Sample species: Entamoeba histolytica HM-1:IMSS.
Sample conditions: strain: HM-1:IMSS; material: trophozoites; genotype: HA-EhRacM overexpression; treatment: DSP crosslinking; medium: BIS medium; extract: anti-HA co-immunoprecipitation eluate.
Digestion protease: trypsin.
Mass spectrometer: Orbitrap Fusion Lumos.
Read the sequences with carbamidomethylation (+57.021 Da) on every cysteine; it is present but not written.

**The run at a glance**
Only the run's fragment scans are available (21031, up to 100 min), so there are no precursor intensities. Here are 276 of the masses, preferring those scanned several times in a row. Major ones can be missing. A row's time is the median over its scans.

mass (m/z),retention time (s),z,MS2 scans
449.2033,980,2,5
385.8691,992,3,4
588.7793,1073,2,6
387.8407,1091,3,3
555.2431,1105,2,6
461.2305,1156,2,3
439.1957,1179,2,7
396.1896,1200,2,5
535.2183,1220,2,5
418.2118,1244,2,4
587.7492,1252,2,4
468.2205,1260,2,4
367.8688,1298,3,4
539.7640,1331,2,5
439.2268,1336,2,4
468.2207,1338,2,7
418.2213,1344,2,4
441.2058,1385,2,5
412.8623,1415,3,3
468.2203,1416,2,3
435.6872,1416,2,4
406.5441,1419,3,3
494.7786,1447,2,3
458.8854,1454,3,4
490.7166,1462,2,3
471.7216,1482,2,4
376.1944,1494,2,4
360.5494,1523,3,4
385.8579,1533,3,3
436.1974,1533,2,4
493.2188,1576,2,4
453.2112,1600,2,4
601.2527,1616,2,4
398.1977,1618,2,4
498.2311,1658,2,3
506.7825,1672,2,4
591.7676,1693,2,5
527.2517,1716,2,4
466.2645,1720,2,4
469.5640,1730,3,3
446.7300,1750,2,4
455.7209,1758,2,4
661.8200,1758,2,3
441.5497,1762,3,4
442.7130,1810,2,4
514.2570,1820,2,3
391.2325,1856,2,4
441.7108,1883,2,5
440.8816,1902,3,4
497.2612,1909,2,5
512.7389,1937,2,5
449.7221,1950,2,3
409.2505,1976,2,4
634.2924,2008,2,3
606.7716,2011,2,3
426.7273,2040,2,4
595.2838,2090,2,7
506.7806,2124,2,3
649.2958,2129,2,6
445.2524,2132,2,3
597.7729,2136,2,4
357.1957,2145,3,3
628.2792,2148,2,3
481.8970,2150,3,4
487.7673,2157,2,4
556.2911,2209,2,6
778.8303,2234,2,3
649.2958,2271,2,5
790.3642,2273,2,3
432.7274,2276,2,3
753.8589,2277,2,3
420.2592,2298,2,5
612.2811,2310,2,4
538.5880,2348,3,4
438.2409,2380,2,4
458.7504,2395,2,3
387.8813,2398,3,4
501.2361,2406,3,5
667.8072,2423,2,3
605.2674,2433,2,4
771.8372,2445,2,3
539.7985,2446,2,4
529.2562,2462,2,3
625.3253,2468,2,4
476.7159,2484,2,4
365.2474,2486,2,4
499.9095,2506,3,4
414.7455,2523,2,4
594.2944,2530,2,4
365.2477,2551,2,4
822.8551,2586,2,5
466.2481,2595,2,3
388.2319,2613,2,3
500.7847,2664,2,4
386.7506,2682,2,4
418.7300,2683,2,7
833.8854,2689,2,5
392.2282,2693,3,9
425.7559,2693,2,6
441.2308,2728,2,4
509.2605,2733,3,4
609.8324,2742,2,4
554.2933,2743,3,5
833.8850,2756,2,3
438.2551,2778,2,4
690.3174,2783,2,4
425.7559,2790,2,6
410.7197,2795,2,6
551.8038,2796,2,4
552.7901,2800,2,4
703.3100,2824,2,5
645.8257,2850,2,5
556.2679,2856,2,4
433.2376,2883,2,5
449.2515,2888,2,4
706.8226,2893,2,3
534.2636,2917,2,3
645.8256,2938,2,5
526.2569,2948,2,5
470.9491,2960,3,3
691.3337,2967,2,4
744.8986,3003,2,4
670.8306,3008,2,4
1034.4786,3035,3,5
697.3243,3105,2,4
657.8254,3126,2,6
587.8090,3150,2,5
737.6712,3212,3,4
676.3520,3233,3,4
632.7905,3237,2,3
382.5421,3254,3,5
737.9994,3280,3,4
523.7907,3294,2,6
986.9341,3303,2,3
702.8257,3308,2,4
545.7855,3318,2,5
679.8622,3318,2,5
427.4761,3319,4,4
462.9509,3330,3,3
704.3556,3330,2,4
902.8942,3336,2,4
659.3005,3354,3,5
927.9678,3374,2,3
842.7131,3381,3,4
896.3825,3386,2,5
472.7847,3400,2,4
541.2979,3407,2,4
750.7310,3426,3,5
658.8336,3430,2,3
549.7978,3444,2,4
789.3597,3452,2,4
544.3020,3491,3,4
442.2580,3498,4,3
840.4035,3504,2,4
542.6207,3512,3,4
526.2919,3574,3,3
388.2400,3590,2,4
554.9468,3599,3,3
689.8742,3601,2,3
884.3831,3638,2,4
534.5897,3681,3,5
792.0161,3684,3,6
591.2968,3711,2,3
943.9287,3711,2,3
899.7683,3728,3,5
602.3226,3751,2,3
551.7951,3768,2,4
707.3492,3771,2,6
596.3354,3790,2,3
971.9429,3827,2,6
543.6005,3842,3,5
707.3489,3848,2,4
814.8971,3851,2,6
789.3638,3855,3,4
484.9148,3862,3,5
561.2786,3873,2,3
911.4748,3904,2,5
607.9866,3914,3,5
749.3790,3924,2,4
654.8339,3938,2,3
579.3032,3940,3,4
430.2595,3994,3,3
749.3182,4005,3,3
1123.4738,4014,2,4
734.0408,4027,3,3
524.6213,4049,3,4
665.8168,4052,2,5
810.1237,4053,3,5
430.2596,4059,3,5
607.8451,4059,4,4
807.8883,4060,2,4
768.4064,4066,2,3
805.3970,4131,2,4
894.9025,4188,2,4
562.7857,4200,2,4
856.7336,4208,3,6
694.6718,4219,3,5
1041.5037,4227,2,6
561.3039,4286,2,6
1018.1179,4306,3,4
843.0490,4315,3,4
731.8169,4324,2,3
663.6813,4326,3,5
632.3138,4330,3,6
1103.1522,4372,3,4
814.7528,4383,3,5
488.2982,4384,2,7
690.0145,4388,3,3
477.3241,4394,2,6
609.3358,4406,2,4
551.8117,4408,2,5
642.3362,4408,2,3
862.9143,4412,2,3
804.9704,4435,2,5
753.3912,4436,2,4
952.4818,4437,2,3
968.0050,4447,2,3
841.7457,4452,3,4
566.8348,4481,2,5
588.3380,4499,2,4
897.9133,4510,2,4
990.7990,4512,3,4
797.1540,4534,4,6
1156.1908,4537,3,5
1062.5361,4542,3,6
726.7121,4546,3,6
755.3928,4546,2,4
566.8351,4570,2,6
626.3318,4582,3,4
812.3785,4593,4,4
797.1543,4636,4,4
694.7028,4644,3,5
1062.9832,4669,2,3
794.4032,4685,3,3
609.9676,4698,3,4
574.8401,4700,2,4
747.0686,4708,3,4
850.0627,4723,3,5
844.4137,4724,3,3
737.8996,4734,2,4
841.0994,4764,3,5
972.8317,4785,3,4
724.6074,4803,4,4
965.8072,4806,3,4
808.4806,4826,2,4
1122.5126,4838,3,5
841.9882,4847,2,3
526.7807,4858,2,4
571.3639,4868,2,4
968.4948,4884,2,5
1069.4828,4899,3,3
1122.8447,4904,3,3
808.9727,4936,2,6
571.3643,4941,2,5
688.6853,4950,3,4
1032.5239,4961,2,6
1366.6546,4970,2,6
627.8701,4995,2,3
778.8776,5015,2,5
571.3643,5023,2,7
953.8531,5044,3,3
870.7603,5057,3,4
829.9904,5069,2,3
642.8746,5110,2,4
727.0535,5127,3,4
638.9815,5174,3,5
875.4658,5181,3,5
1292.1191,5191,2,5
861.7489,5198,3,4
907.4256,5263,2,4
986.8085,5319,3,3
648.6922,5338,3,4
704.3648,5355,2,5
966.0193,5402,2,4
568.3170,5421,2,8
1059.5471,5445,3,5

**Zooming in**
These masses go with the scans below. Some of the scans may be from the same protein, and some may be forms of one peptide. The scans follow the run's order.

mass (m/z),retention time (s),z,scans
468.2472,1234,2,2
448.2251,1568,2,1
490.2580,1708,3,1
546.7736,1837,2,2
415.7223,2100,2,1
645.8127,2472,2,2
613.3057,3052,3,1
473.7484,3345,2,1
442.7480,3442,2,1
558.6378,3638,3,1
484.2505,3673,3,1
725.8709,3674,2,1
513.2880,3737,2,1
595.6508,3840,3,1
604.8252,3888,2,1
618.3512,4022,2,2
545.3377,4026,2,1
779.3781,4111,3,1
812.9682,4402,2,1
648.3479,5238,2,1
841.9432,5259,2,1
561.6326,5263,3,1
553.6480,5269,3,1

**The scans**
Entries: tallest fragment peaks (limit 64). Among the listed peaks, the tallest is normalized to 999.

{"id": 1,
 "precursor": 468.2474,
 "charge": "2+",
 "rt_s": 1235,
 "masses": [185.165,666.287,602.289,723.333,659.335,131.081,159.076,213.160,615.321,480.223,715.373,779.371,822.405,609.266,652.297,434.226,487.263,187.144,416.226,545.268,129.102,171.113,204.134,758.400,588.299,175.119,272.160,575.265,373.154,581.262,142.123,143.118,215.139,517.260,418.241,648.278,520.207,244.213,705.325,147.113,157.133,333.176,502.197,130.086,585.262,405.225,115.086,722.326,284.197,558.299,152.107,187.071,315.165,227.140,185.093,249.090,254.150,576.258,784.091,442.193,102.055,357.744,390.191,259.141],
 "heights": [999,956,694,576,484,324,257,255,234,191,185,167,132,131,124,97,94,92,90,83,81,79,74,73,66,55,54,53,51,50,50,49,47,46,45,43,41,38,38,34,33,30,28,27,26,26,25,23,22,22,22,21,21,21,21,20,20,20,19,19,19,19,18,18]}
Peak identities: 102.055 E immonium, 129.102 y1-H2O, 130.086 y1-NH3, 147.113 y1, 185.165 a2, 204.134 y2, 213.160 b2, 284.197 b3, 315.165 y3-H2O, 333.176 y3, 434.226 y4, 517.260 y5-CH4SO, 581.262 y5, 588.299 y6-CH4SO, 652.297 y6, 659.335 y7-CH4SO, 705.325 y7-H2O, 723.333 y7, 758.400 y8-CH4SO, 822.405 y8
First choice: IVAAM[Oxidation]TEGK [99%]
Source protein: Adaptor protein (AP) family protein (EHI_013040, B1N2V8)
Probable second peptide in the scan: SAIGEGM[Oxidation]TR, 2+, precursor 469.22. Ions: 159.076 b2, 175.119 y1, 272.160 b3, 480.223 y4, 609.266 y5, 666.287 y6, 779.371 y7

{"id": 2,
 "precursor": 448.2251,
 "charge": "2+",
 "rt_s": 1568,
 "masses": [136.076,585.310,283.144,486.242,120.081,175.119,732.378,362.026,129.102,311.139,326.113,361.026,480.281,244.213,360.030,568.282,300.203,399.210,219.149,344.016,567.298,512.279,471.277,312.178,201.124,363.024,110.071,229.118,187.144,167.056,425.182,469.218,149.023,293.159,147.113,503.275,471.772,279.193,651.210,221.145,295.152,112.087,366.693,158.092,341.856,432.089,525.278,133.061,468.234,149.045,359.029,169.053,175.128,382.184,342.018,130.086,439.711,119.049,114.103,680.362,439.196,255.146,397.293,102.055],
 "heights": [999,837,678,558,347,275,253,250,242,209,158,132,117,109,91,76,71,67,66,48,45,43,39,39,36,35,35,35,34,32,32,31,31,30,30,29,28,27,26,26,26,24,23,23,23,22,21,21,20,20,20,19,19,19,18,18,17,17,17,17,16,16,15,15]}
Peak identities: 110.071 H immonium, 112.087 R-NH3 immonium, 120.081 F immonium, 136.076 Y immonium, 158.092 y1-NH3, 175.119 y1, 283.144 a2, 293.159 y5²⁺, 295.152 y2-NH3, 311.139 b2, 312.178 y2, 366.693 y6²⁺, 382.184 y3-NH3, 399.210 y3, 439.711 prec-NH3²⁺, 468.234 y4-H2O, 469.218 y4-NH3, 486.242 y4, 567.298 y5-H2O, 568.282 y5-NH3, 585.310 y5, 732.378 y6
First choice: YFVSSHR [99%]
Source protein: Adaptor protein (AP) family protein (EHI_013040, B1N2V8)

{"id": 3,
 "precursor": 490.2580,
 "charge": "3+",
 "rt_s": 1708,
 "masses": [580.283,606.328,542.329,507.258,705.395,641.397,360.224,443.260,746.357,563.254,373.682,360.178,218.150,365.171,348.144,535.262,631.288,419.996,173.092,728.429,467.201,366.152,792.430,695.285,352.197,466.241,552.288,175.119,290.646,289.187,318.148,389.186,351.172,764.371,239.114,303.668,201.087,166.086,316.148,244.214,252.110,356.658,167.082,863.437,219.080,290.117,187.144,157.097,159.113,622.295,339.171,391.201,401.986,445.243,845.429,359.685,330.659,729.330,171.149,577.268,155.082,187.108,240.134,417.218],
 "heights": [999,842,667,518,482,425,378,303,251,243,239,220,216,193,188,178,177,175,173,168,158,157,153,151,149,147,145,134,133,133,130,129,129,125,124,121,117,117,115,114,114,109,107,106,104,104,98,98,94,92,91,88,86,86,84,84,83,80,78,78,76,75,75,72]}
Peak identities: 159.113 internal-SV-CO, 187.108 internal-SV, 187.144 a2, 218.150 y2, 219.080 internal-M[Oxidation]A, 239.114 internal-TH, 252.110 internal-HN, 289.187 y3, 290.117 internal-M[Oxidation]AA, 290.646 b5²⁺, 303.668 y6²⁺, 318.148 internal-VM[Oxidation]A, 330.659 b6-NH3²⁺, 339.171 b6²⁺, 352.197 b3, 360.224 y4, 366.152 internal-HNN, 373.682 b7-H2O²⁺, 389.186 internal-VM[Oxidation]AA, 417.218 internal-VVM[Oxidation]A, 443.260 y5-CH4SO, 445.243 y9²⁺, 466.241 b4, 467.201 internal-THNN, 507.258 y5, 542.329 y6-CH4SO, 552.288 a5, 563.254 b5-NH3, 580.283 b5, 606.328 y6, 641.397 y7-CH4SO, 705.395 y7, 728.429 y8-CH4SO, 746.357 b7-H2O, 764.371 b7, 792.430 y8, 845.429 b8-H2O, 863.437 b8
First choice: LTHNNPSVVM[Oxidation]AAAK [99%]
Source protein: Adaptor protein (AP) family protein (EHI_013040, B1N2V8)

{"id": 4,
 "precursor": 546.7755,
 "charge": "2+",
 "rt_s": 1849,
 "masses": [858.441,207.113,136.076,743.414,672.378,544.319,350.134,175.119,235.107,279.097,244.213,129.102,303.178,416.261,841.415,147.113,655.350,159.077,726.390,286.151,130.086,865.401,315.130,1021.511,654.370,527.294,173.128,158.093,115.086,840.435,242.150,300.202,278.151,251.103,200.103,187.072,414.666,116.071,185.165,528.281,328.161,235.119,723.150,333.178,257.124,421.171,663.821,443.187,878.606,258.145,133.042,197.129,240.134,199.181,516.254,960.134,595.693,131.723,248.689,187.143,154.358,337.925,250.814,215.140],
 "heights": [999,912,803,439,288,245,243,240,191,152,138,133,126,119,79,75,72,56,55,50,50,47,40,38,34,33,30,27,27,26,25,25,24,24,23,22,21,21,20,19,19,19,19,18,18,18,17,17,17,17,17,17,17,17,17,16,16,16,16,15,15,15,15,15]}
Peak identities: 136.076 Y immonium, 158.093 y1-NH3, 159.077 internal-DA-CO, 175.119 y1, 187.072 internal-DA, 200.103 internal-AQ, 207.113 a2, 235.107 b2, 242.150 internal-QI, 251.103 internal-YD-CO, 257.124 internal-QQ, 279.097 internal-YD, 286.151 y2-NH3, 303.178 y2, 315.130 internal-DAQ, 328.161 internal-AQQ, 350.134 b3, 416.261 y3, 421.171 b4, 443.187 internal-DAQQ, 527.294 y4-NH3, 544.319 y4, 655.350 y5-NH3, 672.378 y5, 726.390 y6-NH3, 743.414 y6, 840.435 y7-H2O, 841.415 y7-NH3, 858.441 y7, 1021.511 y8
First choice: AYDAQQIQR [99%]
Source protein: Non-transporter ABC protein, putative (EHI_175440, C4M3B1)

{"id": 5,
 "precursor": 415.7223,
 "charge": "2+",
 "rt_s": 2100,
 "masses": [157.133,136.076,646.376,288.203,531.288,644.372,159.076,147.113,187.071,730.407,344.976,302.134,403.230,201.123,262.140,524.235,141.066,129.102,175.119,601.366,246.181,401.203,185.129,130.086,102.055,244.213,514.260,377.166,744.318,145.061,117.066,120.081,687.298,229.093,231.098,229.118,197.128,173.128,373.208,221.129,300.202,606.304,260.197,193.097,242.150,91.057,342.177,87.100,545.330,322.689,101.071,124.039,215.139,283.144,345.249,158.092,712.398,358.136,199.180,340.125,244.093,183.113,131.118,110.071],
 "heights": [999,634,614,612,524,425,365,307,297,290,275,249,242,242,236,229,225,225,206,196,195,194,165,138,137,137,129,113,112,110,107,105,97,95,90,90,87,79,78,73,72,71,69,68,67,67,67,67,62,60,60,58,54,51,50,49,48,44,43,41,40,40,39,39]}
Peak identities: 101.071 Q immonium, 102.055 E immonium, 158.092 y1-NH3, 159.076 a2, 175.119 y1, 187.071 b2, 288.203 y2, 322.689 y5²⁺, 403.230 y3, 514.260 y4-NH3, 531.288 y4, 644.372 y5
First choice: GEIQDLR [99%]
Source protein: Adaptor protein (AP) family protein (EHI_013040, B1N2V8)
Probable second peptide in the scan: SGYFDDK, 2+, precursor 416.18. Ions: 145.061 b2, 147.113 y1, 262.140 y2, 377.166 y3, 524.235 y4, 687.298 y5, 744.318 y6

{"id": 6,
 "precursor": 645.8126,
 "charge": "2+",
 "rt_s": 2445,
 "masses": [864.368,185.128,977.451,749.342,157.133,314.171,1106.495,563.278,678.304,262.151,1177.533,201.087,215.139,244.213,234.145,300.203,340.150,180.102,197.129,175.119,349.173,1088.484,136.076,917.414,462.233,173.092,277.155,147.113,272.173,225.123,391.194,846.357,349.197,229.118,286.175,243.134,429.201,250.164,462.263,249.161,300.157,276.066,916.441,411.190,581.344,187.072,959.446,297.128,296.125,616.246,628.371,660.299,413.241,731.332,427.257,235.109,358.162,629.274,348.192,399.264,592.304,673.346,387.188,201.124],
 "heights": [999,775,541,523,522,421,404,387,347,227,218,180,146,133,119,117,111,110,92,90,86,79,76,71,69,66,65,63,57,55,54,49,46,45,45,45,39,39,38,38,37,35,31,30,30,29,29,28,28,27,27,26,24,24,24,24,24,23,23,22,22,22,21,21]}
Peak identities: 157.133 a2, 173.092 internal-TA, 175.119 y1, 185.128 b2, 187.072 internal-DA, 201.087 internal-AE, 201.124 internal-LD-CO, 215.139 internal-EL-CO, 225.123 internal-EL-H2O, 229.118 internal-LD, 243.134 internal-EL, 262.151 y2, 286.175 a3, 300.157 internal-LDA, 314.171 b3, 340.150 internal-ELD-H2O, 358.162 internal-ELD, 391.194 y3, 427.257 b4, 429.201 internal-AELD, 462.233 y4, 563.278 y5, 660.299 y6-H2O, 678.304 y6, 731.332 y7-H2O, 749.342 y7, 846.357 y8-H2O, 864.368 y8, 959.446 y9-H2O, 977.451 y9, 1088.484 y10-H2O, 1106.495 y10, 1177.533 y11
First choice: LAELDADTAESR [99%]
Source protein: Non-transporter ABC protein, putative (EHI_175440, C4M3B1)

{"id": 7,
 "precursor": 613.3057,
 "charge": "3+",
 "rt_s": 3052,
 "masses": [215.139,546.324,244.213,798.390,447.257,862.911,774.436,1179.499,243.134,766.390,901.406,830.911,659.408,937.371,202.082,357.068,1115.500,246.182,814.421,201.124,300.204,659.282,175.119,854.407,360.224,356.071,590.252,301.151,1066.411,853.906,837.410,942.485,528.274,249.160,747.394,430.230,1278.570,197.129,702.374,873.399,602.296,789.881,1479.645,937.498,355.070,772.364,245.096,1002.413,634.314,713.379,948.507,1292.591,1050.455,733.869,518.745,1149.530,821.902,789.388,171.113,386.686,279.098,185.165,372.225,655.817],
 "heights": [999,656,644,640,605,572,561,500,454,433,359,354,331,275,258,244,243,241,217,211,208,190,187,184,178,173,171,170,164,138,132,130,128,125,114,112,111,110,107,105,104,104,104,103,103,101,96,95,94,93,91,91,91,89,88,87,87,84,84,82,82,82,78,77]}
Peak identities: 202.082 internal-SN, 215.139 a2, 243.134 b2, 245.096 internal-PM[Oxidation], 246.182 y2, 279.098 internal-YD, 301.151 internal-VSN, 360.224 y3, 386.686 b6²⁺, 430.230 y4-NH3, 447.257 y4, 528.274 b4, 546.324 y5, 590.252 b9²⁺, 655.817 y11²⁺, 659.408 y6, 733.869 y12²⁺, 766.390 y13-CH4SO²⁺, 772.364 b6, 774.436 y7, 789.388 y13-H2O²⁺, 789.881 y13-NH3²⁺, 798.390 y13²⁺, 830.911 y14-CH4SO²⁺, 837.410 b7-CH4SO, 853.906 y14-H2O²⁺, 854.407 y14-H2O²⁺ isotope, 862.911 y14²⁺, 901.406 b7, 937.498 y8, 1115.500 b9-CH4SO, 1179.499 b9, 1292.591 b10
First choice: LEERPM[Oxidation]EYDIVSNVK [99%]
Source protein: Non-transporter ABC protein, putative (EHI_175440, C4M3B1)

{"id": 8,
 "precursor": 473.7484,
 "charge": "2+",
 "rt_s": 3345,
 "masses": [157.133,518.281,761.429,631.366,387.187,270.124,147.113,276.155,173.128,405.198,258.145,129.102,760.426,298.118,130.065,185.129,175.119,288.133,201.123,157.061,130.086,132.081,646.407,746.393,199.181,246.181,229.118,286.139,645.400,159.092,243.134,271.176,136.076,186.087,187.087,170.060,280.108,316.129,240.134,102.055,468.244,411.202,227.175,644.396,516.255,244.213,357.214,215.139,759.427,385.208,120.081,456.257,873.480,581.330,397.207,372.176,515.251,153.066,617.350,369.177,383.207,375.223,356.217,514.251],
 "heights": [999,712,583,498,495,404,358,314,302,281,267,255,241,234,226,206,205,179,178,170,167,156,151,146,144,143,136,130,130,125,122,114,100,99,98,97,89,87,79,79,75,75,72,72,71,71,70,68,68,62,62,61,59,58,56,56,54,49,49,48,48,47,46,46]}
Peak identities: 102.055 a1, 129.102 y1-H2O, 130.086 y1-NH3, 147.113 y1, 159.092 W immonium, 258.145 y2-H2O, 276.155 y2, 288.133 a2, 298.118 b2-H2O, 316.129 b2, 356.217 internal-IIE, 372.176 internal-IEE, 387.187 y3-H2O, 405.198 y3, 411.202 b3-H2O, 518.281 y4, 631.366 y5
First choice: EWIIEEK [99%]
Source protein: Adaptor protein (AP) family protein (EHI_013040, B1N2V8)

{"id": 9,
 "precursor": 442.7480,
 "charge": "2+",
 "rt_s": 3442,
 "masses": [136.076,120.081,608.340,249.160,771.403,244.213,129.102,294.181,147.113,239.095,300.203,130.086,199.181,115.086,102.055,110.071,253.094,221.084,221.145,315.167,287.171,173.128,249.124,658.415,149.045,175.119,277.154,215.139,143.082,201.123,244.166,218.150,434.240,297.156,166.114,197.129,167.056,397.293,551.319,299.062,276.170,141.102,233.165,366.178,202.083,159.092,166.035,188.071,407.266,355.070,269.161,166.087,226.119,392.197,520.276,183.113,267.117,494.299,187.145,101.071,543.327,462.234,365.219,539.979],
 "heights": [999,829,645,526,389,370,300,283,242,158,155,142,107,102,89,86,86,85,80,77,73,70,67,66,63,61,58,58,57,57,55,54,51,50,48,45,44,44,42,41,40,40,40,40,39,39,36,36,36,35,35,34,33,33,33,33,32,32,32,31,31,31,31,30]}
Peak identities: 120.081 F immonium, 129.102 y1-H2O, 130.086 y1-NH3, 136.076 Y immonium, 147.113 y1, 173.128 internal-SL-CO, 183.113 internal-SL-H2O, 201.123 internal-SL, 202.083 internal-GGS, 249.160 a2, 276.170 y2-H2O, 277.154 b2, 294.181 y2, 315.167 internal-GGSL, 407.266 y3, 494.299 y4, 551.319 y5, 608.340 y6, 771.403 y7
First choice: LYGGSLFK [99%]
Source protein: Non-transporter ABC protein, putative (EHI_175440, C4M3B1)

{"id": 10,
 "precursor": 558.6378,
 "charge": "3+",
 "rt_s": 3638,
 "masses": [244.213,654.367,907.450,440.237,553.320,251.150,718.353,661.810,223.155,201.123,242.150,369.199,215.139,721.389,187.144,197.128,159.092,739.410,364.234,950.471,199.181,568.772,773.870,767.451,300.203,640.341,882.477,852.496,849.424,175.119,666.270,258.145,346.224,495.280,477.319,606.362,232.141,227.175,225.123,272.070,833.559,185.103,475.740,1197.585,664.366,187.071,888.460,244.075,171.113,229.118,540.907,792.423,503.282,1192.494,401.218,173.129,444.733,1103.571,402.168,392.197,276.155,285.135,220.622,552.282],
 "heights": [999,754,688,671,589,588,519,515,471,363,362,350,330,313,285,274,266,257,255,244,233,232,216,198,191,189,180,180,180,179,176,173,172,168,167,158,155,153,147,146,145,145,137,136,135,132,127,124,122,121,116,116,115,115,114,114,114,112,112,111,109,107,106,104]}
Peak identities: 175.119 y1, 185.103 y3²⁺, 187.071 internal-DA, 187.144 internal-LT-CO, 197.128 internal-LT-H2O, 199.181 internal-LI-CO, 201.123 internal-DL-CO, 215.139 internal-LT, 220.622 y4²⁺, 223.155 a2, 227.175 internal-LI, 229.118 internal-DL, 232.141 y2, 251.150 b2, 346.224 b3-H2O, 364.234 b3, 369.199 y3, 440.237 y4, 477.319 b4, 553.320 y5, 606.362 b5, 654.367 y6, 721.389 b6, 767.451 y7, 792.423 b7, 882.477 y8, 907.450 b8, 1103.571 b10-H2O, 1197.585 y11
First choice: HLILEDADLTLAHGR [99%]
Source protein: Non-transporter ABC protein, putative (EHI_175440, C4M3B1)

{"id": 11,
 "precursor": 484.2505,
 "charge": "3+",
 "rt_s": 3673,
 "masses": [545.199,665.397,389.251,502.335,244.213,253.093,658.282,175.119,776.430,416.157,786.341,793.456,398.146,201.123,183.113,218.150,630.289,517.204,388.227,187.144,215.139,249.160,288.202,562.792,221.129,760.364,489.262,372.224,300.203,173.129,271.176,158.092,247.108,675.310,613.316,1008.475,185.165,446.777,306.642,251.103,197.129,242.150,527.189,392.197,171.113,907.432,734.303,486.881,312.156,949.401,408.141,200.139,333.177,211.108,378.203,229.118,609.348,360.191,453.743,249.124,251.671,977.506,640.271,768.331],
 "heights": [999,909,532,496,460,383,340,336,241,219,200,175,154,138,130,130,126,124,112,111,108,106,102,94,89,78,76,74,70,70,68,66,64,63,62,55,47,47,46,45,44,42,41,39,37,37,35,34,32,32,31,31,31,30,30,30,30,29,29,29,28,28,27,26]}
Peak identities: 158.092 y1-NH3, 175.119 y1, 187.144 internal-IT-CO, 197.129 internal-IT-H2O, 215.139 internal-IT, 242.150 internal-IQ, 251.671 y4²⁺, 253.093 b2, 271.176 y2-NH3, 288.202 y2, 360.191 internal-YIT-H2O, 372.224 y3-NH3, 378.203 internal-YIT, 388.227 y6-H2O²⁺, 389.251 y3, 398.146 b3-H2O, 408.141 internal-DYE, 416.157 b3, 502.335 y4, 517.204 a4, 527.189 b4-H2O, 545.199 b4, 630.289 a5, 640.271 b5-H2O, 658.282 b5, 665.397 y5, 768.331 b6-H2O, 776.430 y6-NH3, 786.341 b6, 793.456 y6, 949.401 b7
First choice: HDYEIQYITLR [99%]
Source protein: Adaptor protein (AP) family protein (EHI_013040, B1N2V8)

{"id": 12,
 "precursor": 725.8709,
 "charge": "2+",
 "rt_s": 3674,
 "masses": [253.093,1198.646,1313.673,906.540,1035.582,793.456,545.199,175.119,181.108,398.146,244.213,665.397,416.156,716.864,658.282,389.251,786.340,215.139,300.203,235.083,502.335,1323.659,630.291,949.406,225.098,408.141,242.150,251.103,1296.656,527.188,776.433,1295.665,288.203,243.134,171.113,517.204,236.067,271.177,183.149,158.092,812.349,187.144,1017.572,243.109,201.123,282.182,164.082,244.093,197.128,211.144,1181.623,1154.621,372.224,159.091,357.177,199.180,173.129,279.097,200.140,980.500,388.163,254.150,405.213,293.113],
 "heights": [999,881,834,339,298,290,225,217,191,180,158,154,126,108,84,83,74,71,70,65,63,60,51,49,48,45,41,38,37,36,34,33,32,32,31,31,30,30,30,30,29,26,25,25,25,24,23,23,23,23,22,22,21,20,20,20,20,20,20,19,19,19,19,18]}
Same neutral mass as scan 11, in a different charge state and at about the same time. The peaks in common include that scan's b6, b7, y1, y2, y3, y4, y5 and y6.
Peak identities: 158.092 y1-NH3, 175.119 y1, 187.144 internal-IT-CO, 197.128 internal-IT-H2O, 215.139 internal-IT, 225.098 a2, 235.083 b2-H2O, 242.150 internal-IQ, 243.134 internal-EI, 251.103 internal-DY-CO, 253.093 b2, 271.177 y2-NH3, 279.097 internal-DY, 288.203 y2, 293.113 internal-YE, 372.224 y3-NH3, 388.163 a3, 389.251 y3, 398.146 b3-H2O, 405.213 internal-IQY, 408.141 internal-DYE, 416.156 b3, 502.335 y4, 517.204 a4, 527.188 b4-H2O, 545.199 b4, 630.291 a5, 658.282 b5, 665.397 y5, 716.864 prec-H2O²⁺, 776.433 y6-NH3, 786.340 b6, 793.456 y6, 906.540 y7, 949.406 b7, 1017.572 y8-H2O, 1035.582 y8, 1181.623 y9-NH3, 1198.646 y9, 1295.665 y10-H2O, 1296.656 y10-NH3, 1313.673 y10
First choice: HDYEIQYITLR [99%]
Source protein: Adaptor protein (AP) family protein (EHI_013040, B1N2V8)

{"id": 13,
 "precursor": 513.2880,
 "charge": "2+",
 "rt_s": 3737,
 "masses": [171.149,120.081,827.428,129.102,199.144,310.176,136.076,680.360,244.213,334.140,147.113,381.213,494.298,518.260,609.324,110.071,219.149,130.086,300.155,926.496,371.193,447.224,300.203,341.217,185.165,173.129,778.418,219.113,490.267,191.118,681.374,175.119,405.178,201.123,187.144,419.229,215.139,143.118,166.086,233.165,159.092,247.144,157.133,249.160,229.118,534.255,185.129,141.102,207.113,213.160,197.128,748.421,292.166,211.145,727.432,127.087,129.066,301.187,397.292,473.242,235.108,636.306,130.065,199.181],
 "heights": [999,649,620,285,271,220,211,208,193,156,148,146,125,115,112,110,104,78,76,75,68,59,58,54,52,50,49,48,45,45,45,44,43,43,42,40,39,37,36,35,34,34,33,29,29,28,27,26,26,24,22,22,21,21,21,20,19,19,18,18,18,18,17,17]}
Peak identities: 120.081 F immonium, 129.102 y1-H2O, 130.086 y1-NH3, 136.076 Y immonium, 147.113 y1, 157.133 internal-LA-CO, 171.149 a2, 185.129 internal-LA, 191.118 internal-FA-CO, 199.144 b2, 201.123 internal-DL-CO, 207.113 internal-AY-CO, 219.113 internal-FA, 219.149 internal-VF-CO, 229.118 internal-DL, 235.108 internal-AY, 247.144 internal-VF, 292.166 y2-H2O, 300.155 internal-ADL, 310.176 y2, 334.140 internal-FAD, 371.193 internal-ADLA, 381.213 y3, 447.224 internal-FADL, 494.298 y4, 609.324 y5, 680.360 y6, 827.428 y7, 926.496 y8
First choice: VVFADLAYK [99%]
Source protein: Non-transporter ABC protein, putative (EHI_175440, C4M3B1)

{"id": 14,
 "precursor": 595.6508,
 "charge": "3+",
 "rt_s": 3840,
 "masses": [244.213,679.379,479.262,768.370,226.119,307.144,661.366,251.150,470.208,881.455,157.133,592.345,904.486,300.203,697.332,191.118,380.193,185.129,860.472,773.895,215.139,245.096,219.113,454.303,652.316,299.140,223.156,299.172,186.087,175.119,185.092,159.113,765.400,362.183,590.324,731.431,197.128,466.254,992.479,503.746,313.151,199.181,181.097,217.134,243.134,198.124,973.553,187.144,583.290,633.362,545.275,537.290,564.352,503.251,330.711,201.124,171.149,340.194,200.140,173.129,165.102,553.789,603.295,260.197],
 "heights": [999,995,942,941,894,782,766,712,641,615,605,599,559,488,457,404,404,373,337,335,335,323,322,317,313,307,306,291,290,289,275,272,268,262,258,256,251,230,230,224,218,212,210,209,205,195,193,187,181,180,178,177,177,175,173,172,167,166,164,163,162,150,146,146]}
Peak identities: 157.133 internal-IA-CO, 173.129 internal-IS-CO, 185.092 internal-SP, 185.129 internal-IA, 186.087 internal-AN, 198.124 internal-PQ-CO, 201.124 internal-IS, 215.139 internal-LE-CO, 223.156 a2, 226.119 internal-PQ, 243.134 internal-LE, 251.150 b2, 299.172 internal-IAN, 307.144 y2, 313.151 internal-SPQ, 340.194 b6²⁺, 362.183 b3-H2O, 380.193 b3, 470.208 y3, 479.262 b4, 545.275 y9-NH3²⁺, 553.789 y9²⁺, 564.352 a5, 583.290 y4, 592.345 b5, 661.366 b6-H2O, 679.379 b6, 697.332 y5, 768.370 y6, 881.455 y7, 904.486 b8, 992.479 y8-NH3
First choice: HLEVISPQIANIYCK [99%]
Source protein: Adaptor protein (AP) family protein (EHI_013040, B1N2V8)

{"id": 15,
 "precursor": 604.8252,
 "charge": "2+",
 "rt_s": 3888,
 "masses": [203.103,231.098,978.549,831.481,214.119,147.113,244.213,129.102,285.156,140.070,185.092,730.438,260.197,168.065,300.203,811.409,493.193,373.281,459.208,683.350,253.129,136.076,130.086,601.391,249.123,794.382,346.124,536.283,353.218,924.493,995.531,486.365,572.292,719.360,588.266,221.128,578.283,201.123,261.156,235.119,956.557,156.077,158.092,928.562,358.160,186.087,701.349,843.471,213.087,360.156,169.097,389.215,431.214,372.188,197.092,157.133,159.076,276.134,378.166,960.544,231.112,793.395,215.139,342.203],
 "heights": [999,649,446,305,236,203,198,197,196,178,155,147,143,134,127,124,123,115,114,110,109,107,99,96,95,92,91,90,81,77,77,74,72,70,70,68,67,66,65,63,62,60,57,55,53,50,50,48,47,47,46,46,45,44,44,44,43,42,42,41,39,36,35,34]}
Peak identities: 129.102 y1-H2O, 130.086 y1-NH3, 147.113 y1, 197.092 b2-NH3, 214.119 b2, 261.156 y2, 285.156 b3, 372.188 y3-NH3, 389.215 y3, 536.283 y4, 683.350 y5, 794.382 y6-NH3, 811.409 y6, 924.493 y7, 995.531 y8
First choice: VNAIQFFQNK [99%]
Source protein: Non-transporter ABC protein, putative (EHI_175440, C4M3B1)

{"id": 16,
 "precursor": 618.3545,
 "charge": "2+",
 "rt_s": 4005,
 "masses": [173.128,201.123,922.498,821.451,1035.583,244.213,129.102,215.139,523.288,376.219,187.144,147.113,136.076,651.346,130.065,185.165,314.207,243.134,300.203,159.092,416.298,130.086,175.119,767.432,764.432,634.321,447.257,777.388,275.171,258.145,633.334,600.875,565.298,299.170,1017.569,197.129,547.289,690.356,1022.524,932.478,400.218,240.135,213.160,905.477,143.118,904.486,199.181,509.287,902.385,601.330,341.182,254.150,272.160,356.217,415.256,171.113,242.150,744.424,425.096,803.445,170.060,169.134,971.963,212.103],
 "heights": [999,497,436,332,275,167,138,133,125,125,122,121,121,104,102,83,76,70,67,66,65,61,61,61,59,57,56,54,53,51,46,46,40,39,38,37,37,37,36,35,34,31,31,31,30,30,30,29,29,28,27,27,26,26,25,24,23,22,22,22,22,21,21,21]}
Peak identities: 129.102 y1-H2O, 130.086 y1-NH3, 143.118 internal-GL-CO, 147.113 y1, 171.113 internal-GL, 173.128 a2, 187.144 internal-LT-CO, 197.129 internal-LT-H2O, 201.123 b2, 215.139 internal-LT, 242.150 internal-LQ, 254.150 internal-LTG-H2O, 258.145 y2-NH3, 272.160 internal-LTG, 275.171 y2, 299.170 internal-GLQ, 314.207 b3, 376.219 y3, 400.218 internal-TGLQ, 415.256 b4, 509.287 y9-H2O²⁺, 523.288 y4, 633.334 y5-H2O, 634.321 y5-NH3, 651.346 y5, 764.432 y6, 803.445 y7-H2O, 821.451 y7, 904.486 y8-H2O, 905.477 y8-NH3, 922.498 y8, 1017.569 y9-H2O, 1035.583 y9
First choice: SILTGLQFTQK [99%]
Source protein: Non-transporter ABC protein, putative (EHI_175440, C4M3B1)

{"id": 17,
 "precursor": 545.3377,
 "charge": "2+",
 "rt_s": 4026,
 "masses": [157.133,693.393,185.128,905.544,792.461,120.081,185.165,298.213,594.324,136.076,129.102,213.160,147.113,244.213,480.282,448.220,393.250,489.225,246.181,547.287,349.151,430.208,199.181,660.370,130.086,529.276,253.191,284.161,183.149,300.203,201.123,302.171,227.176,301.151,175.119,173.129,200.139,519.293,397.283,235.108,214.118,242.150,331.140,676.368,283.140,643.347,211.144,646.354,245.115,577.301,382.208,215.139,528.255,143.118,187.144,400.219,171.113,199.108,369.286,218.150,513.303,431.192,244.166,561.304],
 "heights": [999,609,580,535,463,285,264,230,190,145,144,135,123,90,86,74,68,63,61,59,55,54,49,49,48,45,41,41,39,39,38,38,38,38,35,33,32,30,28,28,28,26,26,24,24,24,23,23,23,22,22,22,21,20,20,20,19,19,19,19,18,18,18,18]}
Peak identities: 120.081 F immonium, 129.102 y1-H2O, 130.086 y1-NH3, 147.113 y1, 157.133 a2, 185.128 b2, 185.165 internal-LV-CO, 199.181 internal-IL-CO, 213.160 internal-LV, 214.118 internal-VN, 227.176 internal-IL, 235.108 internal-SF, 246.181 y2, 283.140 internal-VNS-H2O, 298.213 b3, 301.151 internal-VNS, 331.140 internal-NSF-H2O, 349.151 internal-NSF, 369.286 a4, 393.250 y3, 397.283 b4, 400.219 internal-VVNS, 448.220 internal-VNSF, 480.282 y4, 577.301 y5-NH3, 594.324 y5, 676.368 y6-NH3, 693.393 y6, 792.461 y7, 905.544 y8
First choice: AILVVNSFVK [99%]
Source protein: Adaptor protein (AP) family protein (EHI_013040, B1N2V8)

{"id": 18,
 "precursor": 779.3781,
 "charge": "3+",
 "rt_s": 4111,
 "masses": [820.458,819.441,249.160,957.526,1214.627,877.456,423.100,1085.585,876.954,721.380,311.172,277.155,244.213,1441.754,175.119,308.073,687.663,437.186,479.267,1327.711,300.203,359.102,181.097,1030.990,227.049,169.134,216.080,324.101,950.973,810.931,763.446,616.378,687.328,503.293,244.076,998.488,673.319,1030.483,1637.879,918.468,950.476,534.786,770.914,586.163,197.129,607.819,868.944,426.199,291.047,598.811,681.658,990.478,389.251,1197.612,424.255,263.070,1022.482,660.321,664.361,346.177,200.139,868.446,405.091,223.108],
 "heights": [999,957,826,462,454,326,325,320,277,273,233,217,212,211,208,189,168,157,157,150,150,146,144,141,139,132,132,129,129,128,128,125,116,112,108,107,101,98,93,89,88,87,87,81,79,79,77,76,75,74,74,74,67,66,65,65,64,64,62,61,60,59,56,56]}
Peak identities: 169.134 internal-PV-CO, 175.119 y1, 197.129 internal-PV, 249.160 a2, 263.070 internal-M[Oxidation]D, 277.155 b2, 308.073 internal-CM[Oxidation], 311.172 internal-PVN, 324.101 internal-YC, 389.251 y3, 423.100 internal-CM[Oxidation]D, 424.255 internal-PVNI, 426.199 internal-DPVN, 437.186 b3, 479.267 y8²⁺, 503.293 y4, 534.786 y9-NH3²⁺, 586.163 internal-YCM[Oxidation]D, 598.811 y10-H2O²⁺, 607.819 y10²⁺, 616.378 y5, 664.361 y11²⁺, 687.328 y17³⁺, 687.663 y17³⁺ isotope, 721.380 y12²⁺, 763.446 y6, 770.914 y13²⁺, 810.931 y14-NH3²⁺, 819.441 y14²⁺, 868.446 y15-NH3²⁺, 868.944 y15-NH3²⁺ isotope, 876.954 y15²⁺, 877.456 y15²⁺ isotope, 918.468 y16-CH4SO²⁺, 950.476 y16²⁺, 950.973 y16²⁺ isotope, 957.526 y8, 998.488 y17-CH4SO²⁺, 1030.483 y17²⁺, 1030.990 y17²⁺ isotope, 1085.585 y9, 1214.627 y10, 1327.711 y11, 1441.754 y12, 1637.879 y14
First choice: LYCM[Oxidation]DPVNIEQHGFLNTLR [99%]
Source protein: Adaptor protein (AP) family protein (EHI_013040, B1N2V8)

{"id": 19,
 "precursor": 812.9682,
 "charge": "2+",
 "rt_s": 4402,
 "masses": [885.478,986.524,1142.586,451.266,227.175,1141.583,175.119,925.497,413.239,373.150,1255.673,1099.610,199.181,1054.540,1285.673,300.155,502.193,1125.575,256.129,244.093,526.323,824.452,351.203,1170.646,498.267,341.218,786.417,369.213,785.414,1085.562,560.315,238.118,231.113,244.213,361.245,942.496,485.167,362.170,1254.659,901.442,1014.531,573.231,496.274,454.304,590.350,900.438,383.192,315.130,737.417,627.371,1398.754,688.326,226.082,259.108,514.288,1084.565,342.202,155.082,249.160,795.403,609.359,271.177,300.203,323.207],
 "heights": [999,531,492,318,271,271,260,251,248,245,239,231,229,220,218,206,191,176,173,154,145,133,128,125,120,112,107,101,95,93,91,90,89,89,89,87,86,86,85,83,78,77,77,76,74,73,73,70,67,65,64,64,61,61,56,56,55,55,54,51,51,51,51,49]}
Peak identities: 175.119 y1, 199.181 a2, 227.175 b2, 300.155 internal-IDA, 342.202 internal-LID, 383.192 internal-PVEG, 413.239 internal-LIDA, 526.323 b5, 560.315 y5, 885.478 y8, 986.524 y9, 1099.610 y10, 1170.646 y11, 1285.673 y12, 1398.754 y13
First choice: LLIDALTPVEGTVQR [99%]
Source protein: Non-transporter ABC protein, putative (EHI_175440, C4M3B1)

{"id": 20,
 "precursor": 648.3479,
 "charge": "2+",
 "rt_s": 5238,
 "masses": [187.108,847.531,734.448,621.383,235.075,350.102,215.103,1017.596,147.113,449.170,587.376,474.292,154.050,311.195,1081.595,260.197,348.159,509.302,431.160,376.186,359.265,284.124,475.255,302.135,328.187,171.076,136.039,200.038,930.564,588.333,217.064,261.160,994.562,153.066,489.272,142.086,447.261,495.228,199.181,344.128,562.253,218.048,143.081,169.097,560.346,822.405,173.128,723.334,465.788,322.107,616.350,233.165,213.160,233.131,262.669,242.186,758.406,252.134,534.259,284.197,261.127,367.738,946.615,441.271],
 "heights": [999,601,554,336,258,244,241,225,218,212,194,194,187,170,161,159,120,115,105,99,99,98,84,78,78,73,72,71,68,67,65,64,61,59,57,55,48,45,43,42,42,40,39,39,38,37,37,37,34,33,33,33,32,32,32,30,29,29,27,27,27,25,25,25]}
Peak identities: 147.113 y1, 187.108 a2, 213.160 internal-VL, 215.103 b2, 217.064 internal-SM[Oxidation]-H2O, 233.131 internal-M[Oxidation]L-CO, 233.165 internal-LF-CO, 235.075 internal-SM[Oxidation], 242.186 y2-H2O, 260.197 y2, 261.127 internal-M[Oxidation]L, 261.160 internal-LF, 284.124 b3-H2O, 302.135 b3, 328.187 internal-IDV, 348.159 internal-SM[Oxidation]L, 359.265 y3, 376.186 internal-FID, 431.160 b4-H2O, 441.271 internal-IDVL, 449.170 b4, 474.292 y4, 475.255 internal-FIDV, 489.272 y8-NH3²⁺, 495.228 internal-SM[Oxidation]LF, 534.259 a5, 562.253 b5, 587.376 y5, 616.350 prec-CH4SO²⁺, 734.448 y6, 758.406 b7-CH4SO, 822.405 b7, 847.531 y7, 930.564 y8-CH4SO, 994.562 y8, 1017.596 y9-CH4SO, 1081.595 y9
First choice: DVSM[Oxidation]LFIDVLK [99%]
Source protein: Adaptor protein (AP) family protein (EHI_013040, B1N2V8)

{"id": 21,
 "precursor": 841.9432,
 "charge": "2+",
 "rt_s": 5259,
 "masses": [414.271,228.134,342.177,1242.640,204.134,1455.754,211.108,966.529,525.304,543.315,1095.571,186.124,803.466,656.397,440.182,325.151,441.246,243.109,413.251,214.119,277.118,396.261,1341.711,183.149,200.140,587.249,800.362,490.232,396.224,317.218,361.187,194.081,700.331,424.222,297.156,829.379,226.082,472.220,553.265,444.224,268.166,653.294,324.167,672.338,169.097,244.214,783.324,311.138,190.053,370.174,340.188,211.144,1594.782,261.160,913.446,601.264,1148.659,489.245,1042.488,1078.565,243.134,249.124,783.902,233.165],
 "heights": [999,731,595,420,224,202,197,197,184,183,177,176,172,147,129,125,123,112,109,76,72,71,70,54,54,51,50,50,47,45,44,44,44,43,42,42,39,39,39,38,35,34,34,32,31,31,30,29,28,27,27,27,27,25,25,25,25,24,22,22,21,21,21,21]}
Peak identities: 183.149 internal-PL-CO, 186.124 y2-H2O, 200.140 a2, 204.134 y2, 211.108 b2-NH3, 211.144 internal-PL, 214.119 internal-NV, 228.134 b2, 233.165 internal-FI-CO, 243.109 internal-QN, 243.134 internal-IE, 249.124 internal-FE-CO, 261.160 internal-FI, 268.166 internal-PLG, 277.118 internal-FE, 311.138 internal-YF, 317.218 y3, 324.167 b3-H2O, 325.151 b3-NH3, 340.188 internal-IEP, 342.177 b3, 361.187 internal-NVF, 396.261 y4-H2O, 413.251 a4, 414.271 y4, 424.222 b4-NH3, 440.182 internal-FEY, 441.246 b4, 489.245 internal-QNVF, 490.232 internal-NVFE, 525.304 y5-H2O, 543.315 y5, 553.265 internal-EYFI, 587.249 internal-FEYF, 656.397 y6, 700.331 b6-NH3, 783.902 y13-NH3²⁺, 803.466 y7, 966.529 y8, 1095.571 y9, 1242.640 y10, 1341.711 y11, 1455.754 y12
First choice: VQNVFEYFIEPLGK [99%]
Source protein: Adaptor protein (AP) family protein (EHI_013040, B1N2V8)

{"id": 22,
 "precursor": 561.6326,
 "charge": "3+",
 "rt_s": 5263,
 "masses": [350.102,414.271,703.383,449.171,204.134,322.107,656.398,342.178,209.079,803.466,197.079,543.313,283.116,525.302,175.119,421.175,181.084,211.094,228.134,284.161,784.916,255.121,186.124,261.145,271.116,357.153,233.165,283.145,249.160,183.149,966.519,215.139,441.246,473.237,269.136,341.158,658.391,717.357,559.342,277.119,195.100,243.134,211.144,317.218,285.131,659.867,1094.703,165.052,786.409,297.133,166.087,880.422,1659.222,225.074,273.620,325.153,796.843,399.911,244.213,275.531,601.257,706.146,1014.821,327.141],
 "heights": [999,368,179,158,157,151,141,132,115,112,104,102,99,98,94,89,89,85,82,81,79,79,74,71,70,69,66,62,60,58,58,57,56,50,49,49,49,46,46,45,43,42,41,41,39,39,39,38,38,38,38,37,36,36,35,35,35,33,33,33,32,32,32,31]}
The same neutral mass as scan 21, in a different charge state and at about the same time. The peaks in common include scan 21's b3, b4, y2, y3, y4, y5, y6 and y7.
Peak identities: 186.124 y2-H2O, 204.134 y2, 228.134 b2, 317.218 y3, 325.153 b3-NH3, 342.178 b3, 414.271 y4, 441.246 b4, 525.302 y5-H2O, 543.313 y5, 656.398 y6, 717.357 b6, 803.466 y7, 880.422 b7
First choice: VQNVFEYFIEPLGK [99%]
Source protein: Adaptor protein (AP) family protein (EHI_013040, B1N2V8)

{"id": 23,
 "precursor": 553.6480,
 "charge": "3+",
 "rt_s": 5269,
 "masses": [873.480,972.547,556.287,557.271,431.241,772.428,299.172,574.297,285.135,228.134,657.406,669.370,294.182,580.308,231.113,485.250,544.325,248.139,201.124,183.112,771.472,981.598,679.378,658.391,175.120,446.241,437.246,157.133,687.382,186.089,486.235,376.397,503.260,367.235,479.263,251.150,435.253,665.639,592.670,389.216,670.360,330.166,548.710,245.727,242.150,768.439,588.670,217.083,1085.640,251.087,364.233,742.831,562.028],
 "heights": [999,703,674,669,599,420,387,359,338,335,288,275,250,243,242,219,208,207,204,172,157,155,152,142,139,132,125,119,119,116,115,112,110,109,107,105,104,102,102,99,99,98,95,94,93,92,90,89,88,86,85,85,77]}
Peak identities: 183.112 internal-VT-H2O, 186.089 internal-NA, 201.124 internal-VT, 217.083 internal-TD, 228.134 internal-LN, 248.139 a2, 251.150 internal-IH, 285.135 internal-HF, 294.182 y2, 299.172 internal-LNA, 330.166 internal-TDI, 364.233 internal-IIH, 389.216 b3, 431.241 y3, 437.246 y7²⁺, 446.241 internal-FLNA, 479.263 internal-DIIH, 485.250 b4-H2O, 486.235 b4-NH3, 503.260 b4, 544.325 y4, 556.287 b5-H2O, 557.271 b5-NH3, 574.297 b5, 657.406 y5, 669.370 b6-H2O, 670.360 b6-NH3, 687.382 b6, 768.439 b7-H2O, 772.428 y6, 873.480 y7, 972.547 y8, 1085.640 y9
First choice: QFLNAIVTDIIHFK [99%]
Source protein: Non-transporter ABC protein, putative (EHI_175440, C4M3B1)

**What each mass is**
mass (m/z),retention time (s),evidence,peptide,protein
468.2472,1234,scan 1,IVAAM[Oxidation]TEGK,Adaptor protein (AP) family protein (B1N2V8)
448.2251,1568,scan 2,YFVSSHR,Adaptor protein (AP) family protein (B1N2V8)
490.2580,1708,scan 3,LTHNNPSVVM[Oxidation]AAAK,Adaptor protein (AP) family protein (B1N2V8)
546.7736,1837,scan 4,AYDAQQIQR,"Non-transporter ABC protein, putative (C4M3B1)"
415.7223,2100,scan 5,GEIQDLR,Adaptor protein (AP) family protein (B1N2V8)
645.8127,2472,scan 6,LAELDADTAESR,"Non-transporter ABC protein, putative (C4M3B1)"
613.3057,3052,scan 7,LEERPM[Oxidation]EYDIVSNVK,"Non-transporter ABC protein, putative (C4M3B1)"
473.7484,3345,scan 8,EWIIEEK,Adaptor protein (AP) family protein (B1N2V8)
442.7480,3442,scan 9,LYGGSLFK,"Non-transporter ABC protein, putative (C4M3B1)"
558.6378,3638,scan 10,HLILEDADLTLAHGR,"Non-transporter ABC protein, putative (C4M3B1)"
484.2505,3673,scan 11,HDYEIQYITLR,Adaptor protein (AP) family protein (B1N2V8)
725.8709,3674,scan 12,HDYEIQYITLR,Adaptor protein (AP) family protein (B1N2V8)
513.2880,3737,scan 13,VVFADLAYK,"Non-transporter ABC protein, putative (C4M3B1)"
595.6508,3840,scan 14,HLEVISPQIANIYCK,Adaptor protein (AP) family protein (B1N2V8)
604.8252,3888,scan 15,VNAIQFFQNK,"Non-transporter ABC protein, putative (C4M3B1)"
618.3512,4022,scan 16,SILTGLQFTQK,"Non-transporter ABC protein, putative (C4M3B1)"
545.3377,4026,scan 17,AILVVNSFVK,Adaptor protein (AP) family protein (B1N2V8)
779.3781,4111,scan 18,LYCM[Oxidation]DPVNIEQHGFLNTLR,Adaptor protein (AP) family protein (B1N2V8)
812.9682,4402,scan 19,LLIDALTPVEGTVQR,"Non-transporter ABC protein, putative (C4M3B1)"
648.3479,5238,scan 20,DVSM[Oxidation]LFIDVLK,Adaptor protein (AP) family protein (B1N2V8)
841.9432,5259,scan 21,VQNVFEYFIEPLGK,Adaptor protein (AP) family protein (B1N2V8)
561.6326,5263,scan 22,VQNVFEYFIEPLGK,Adaptor protein (AP) family protein (B1N2V8)
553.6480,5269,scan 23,QFLNAIVTDIIHFK,"Non-transporter ABC protein, putative (C4M3B1)"

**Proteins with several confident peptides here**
- Scans 1, 2, 3, 5, 8, 11, 12, 14, 17, 18, 20, 21 and 22: 11 peptides of Adaptor protein (AP) family protein (EHI_013040, B1N2V8). These scans cover residues 4-17, 35-54, 82-91, 113-126, 146-164, 192-198, 244-257, 262-276 and 293-303 of its 1091 residues.
- Scans 4, 6, 7, 9, 10, 13, 15, 16, 19 and 23: 10 peptides of Non-transporter ABC protein, putative (EHI_175440, C4M3B1). These scans cover residues 108-122, 137-144, 216-230, 315-326, 329-339, 405-418, 446-454, 556-570, 591-600 and 638-646 of its 724 residues.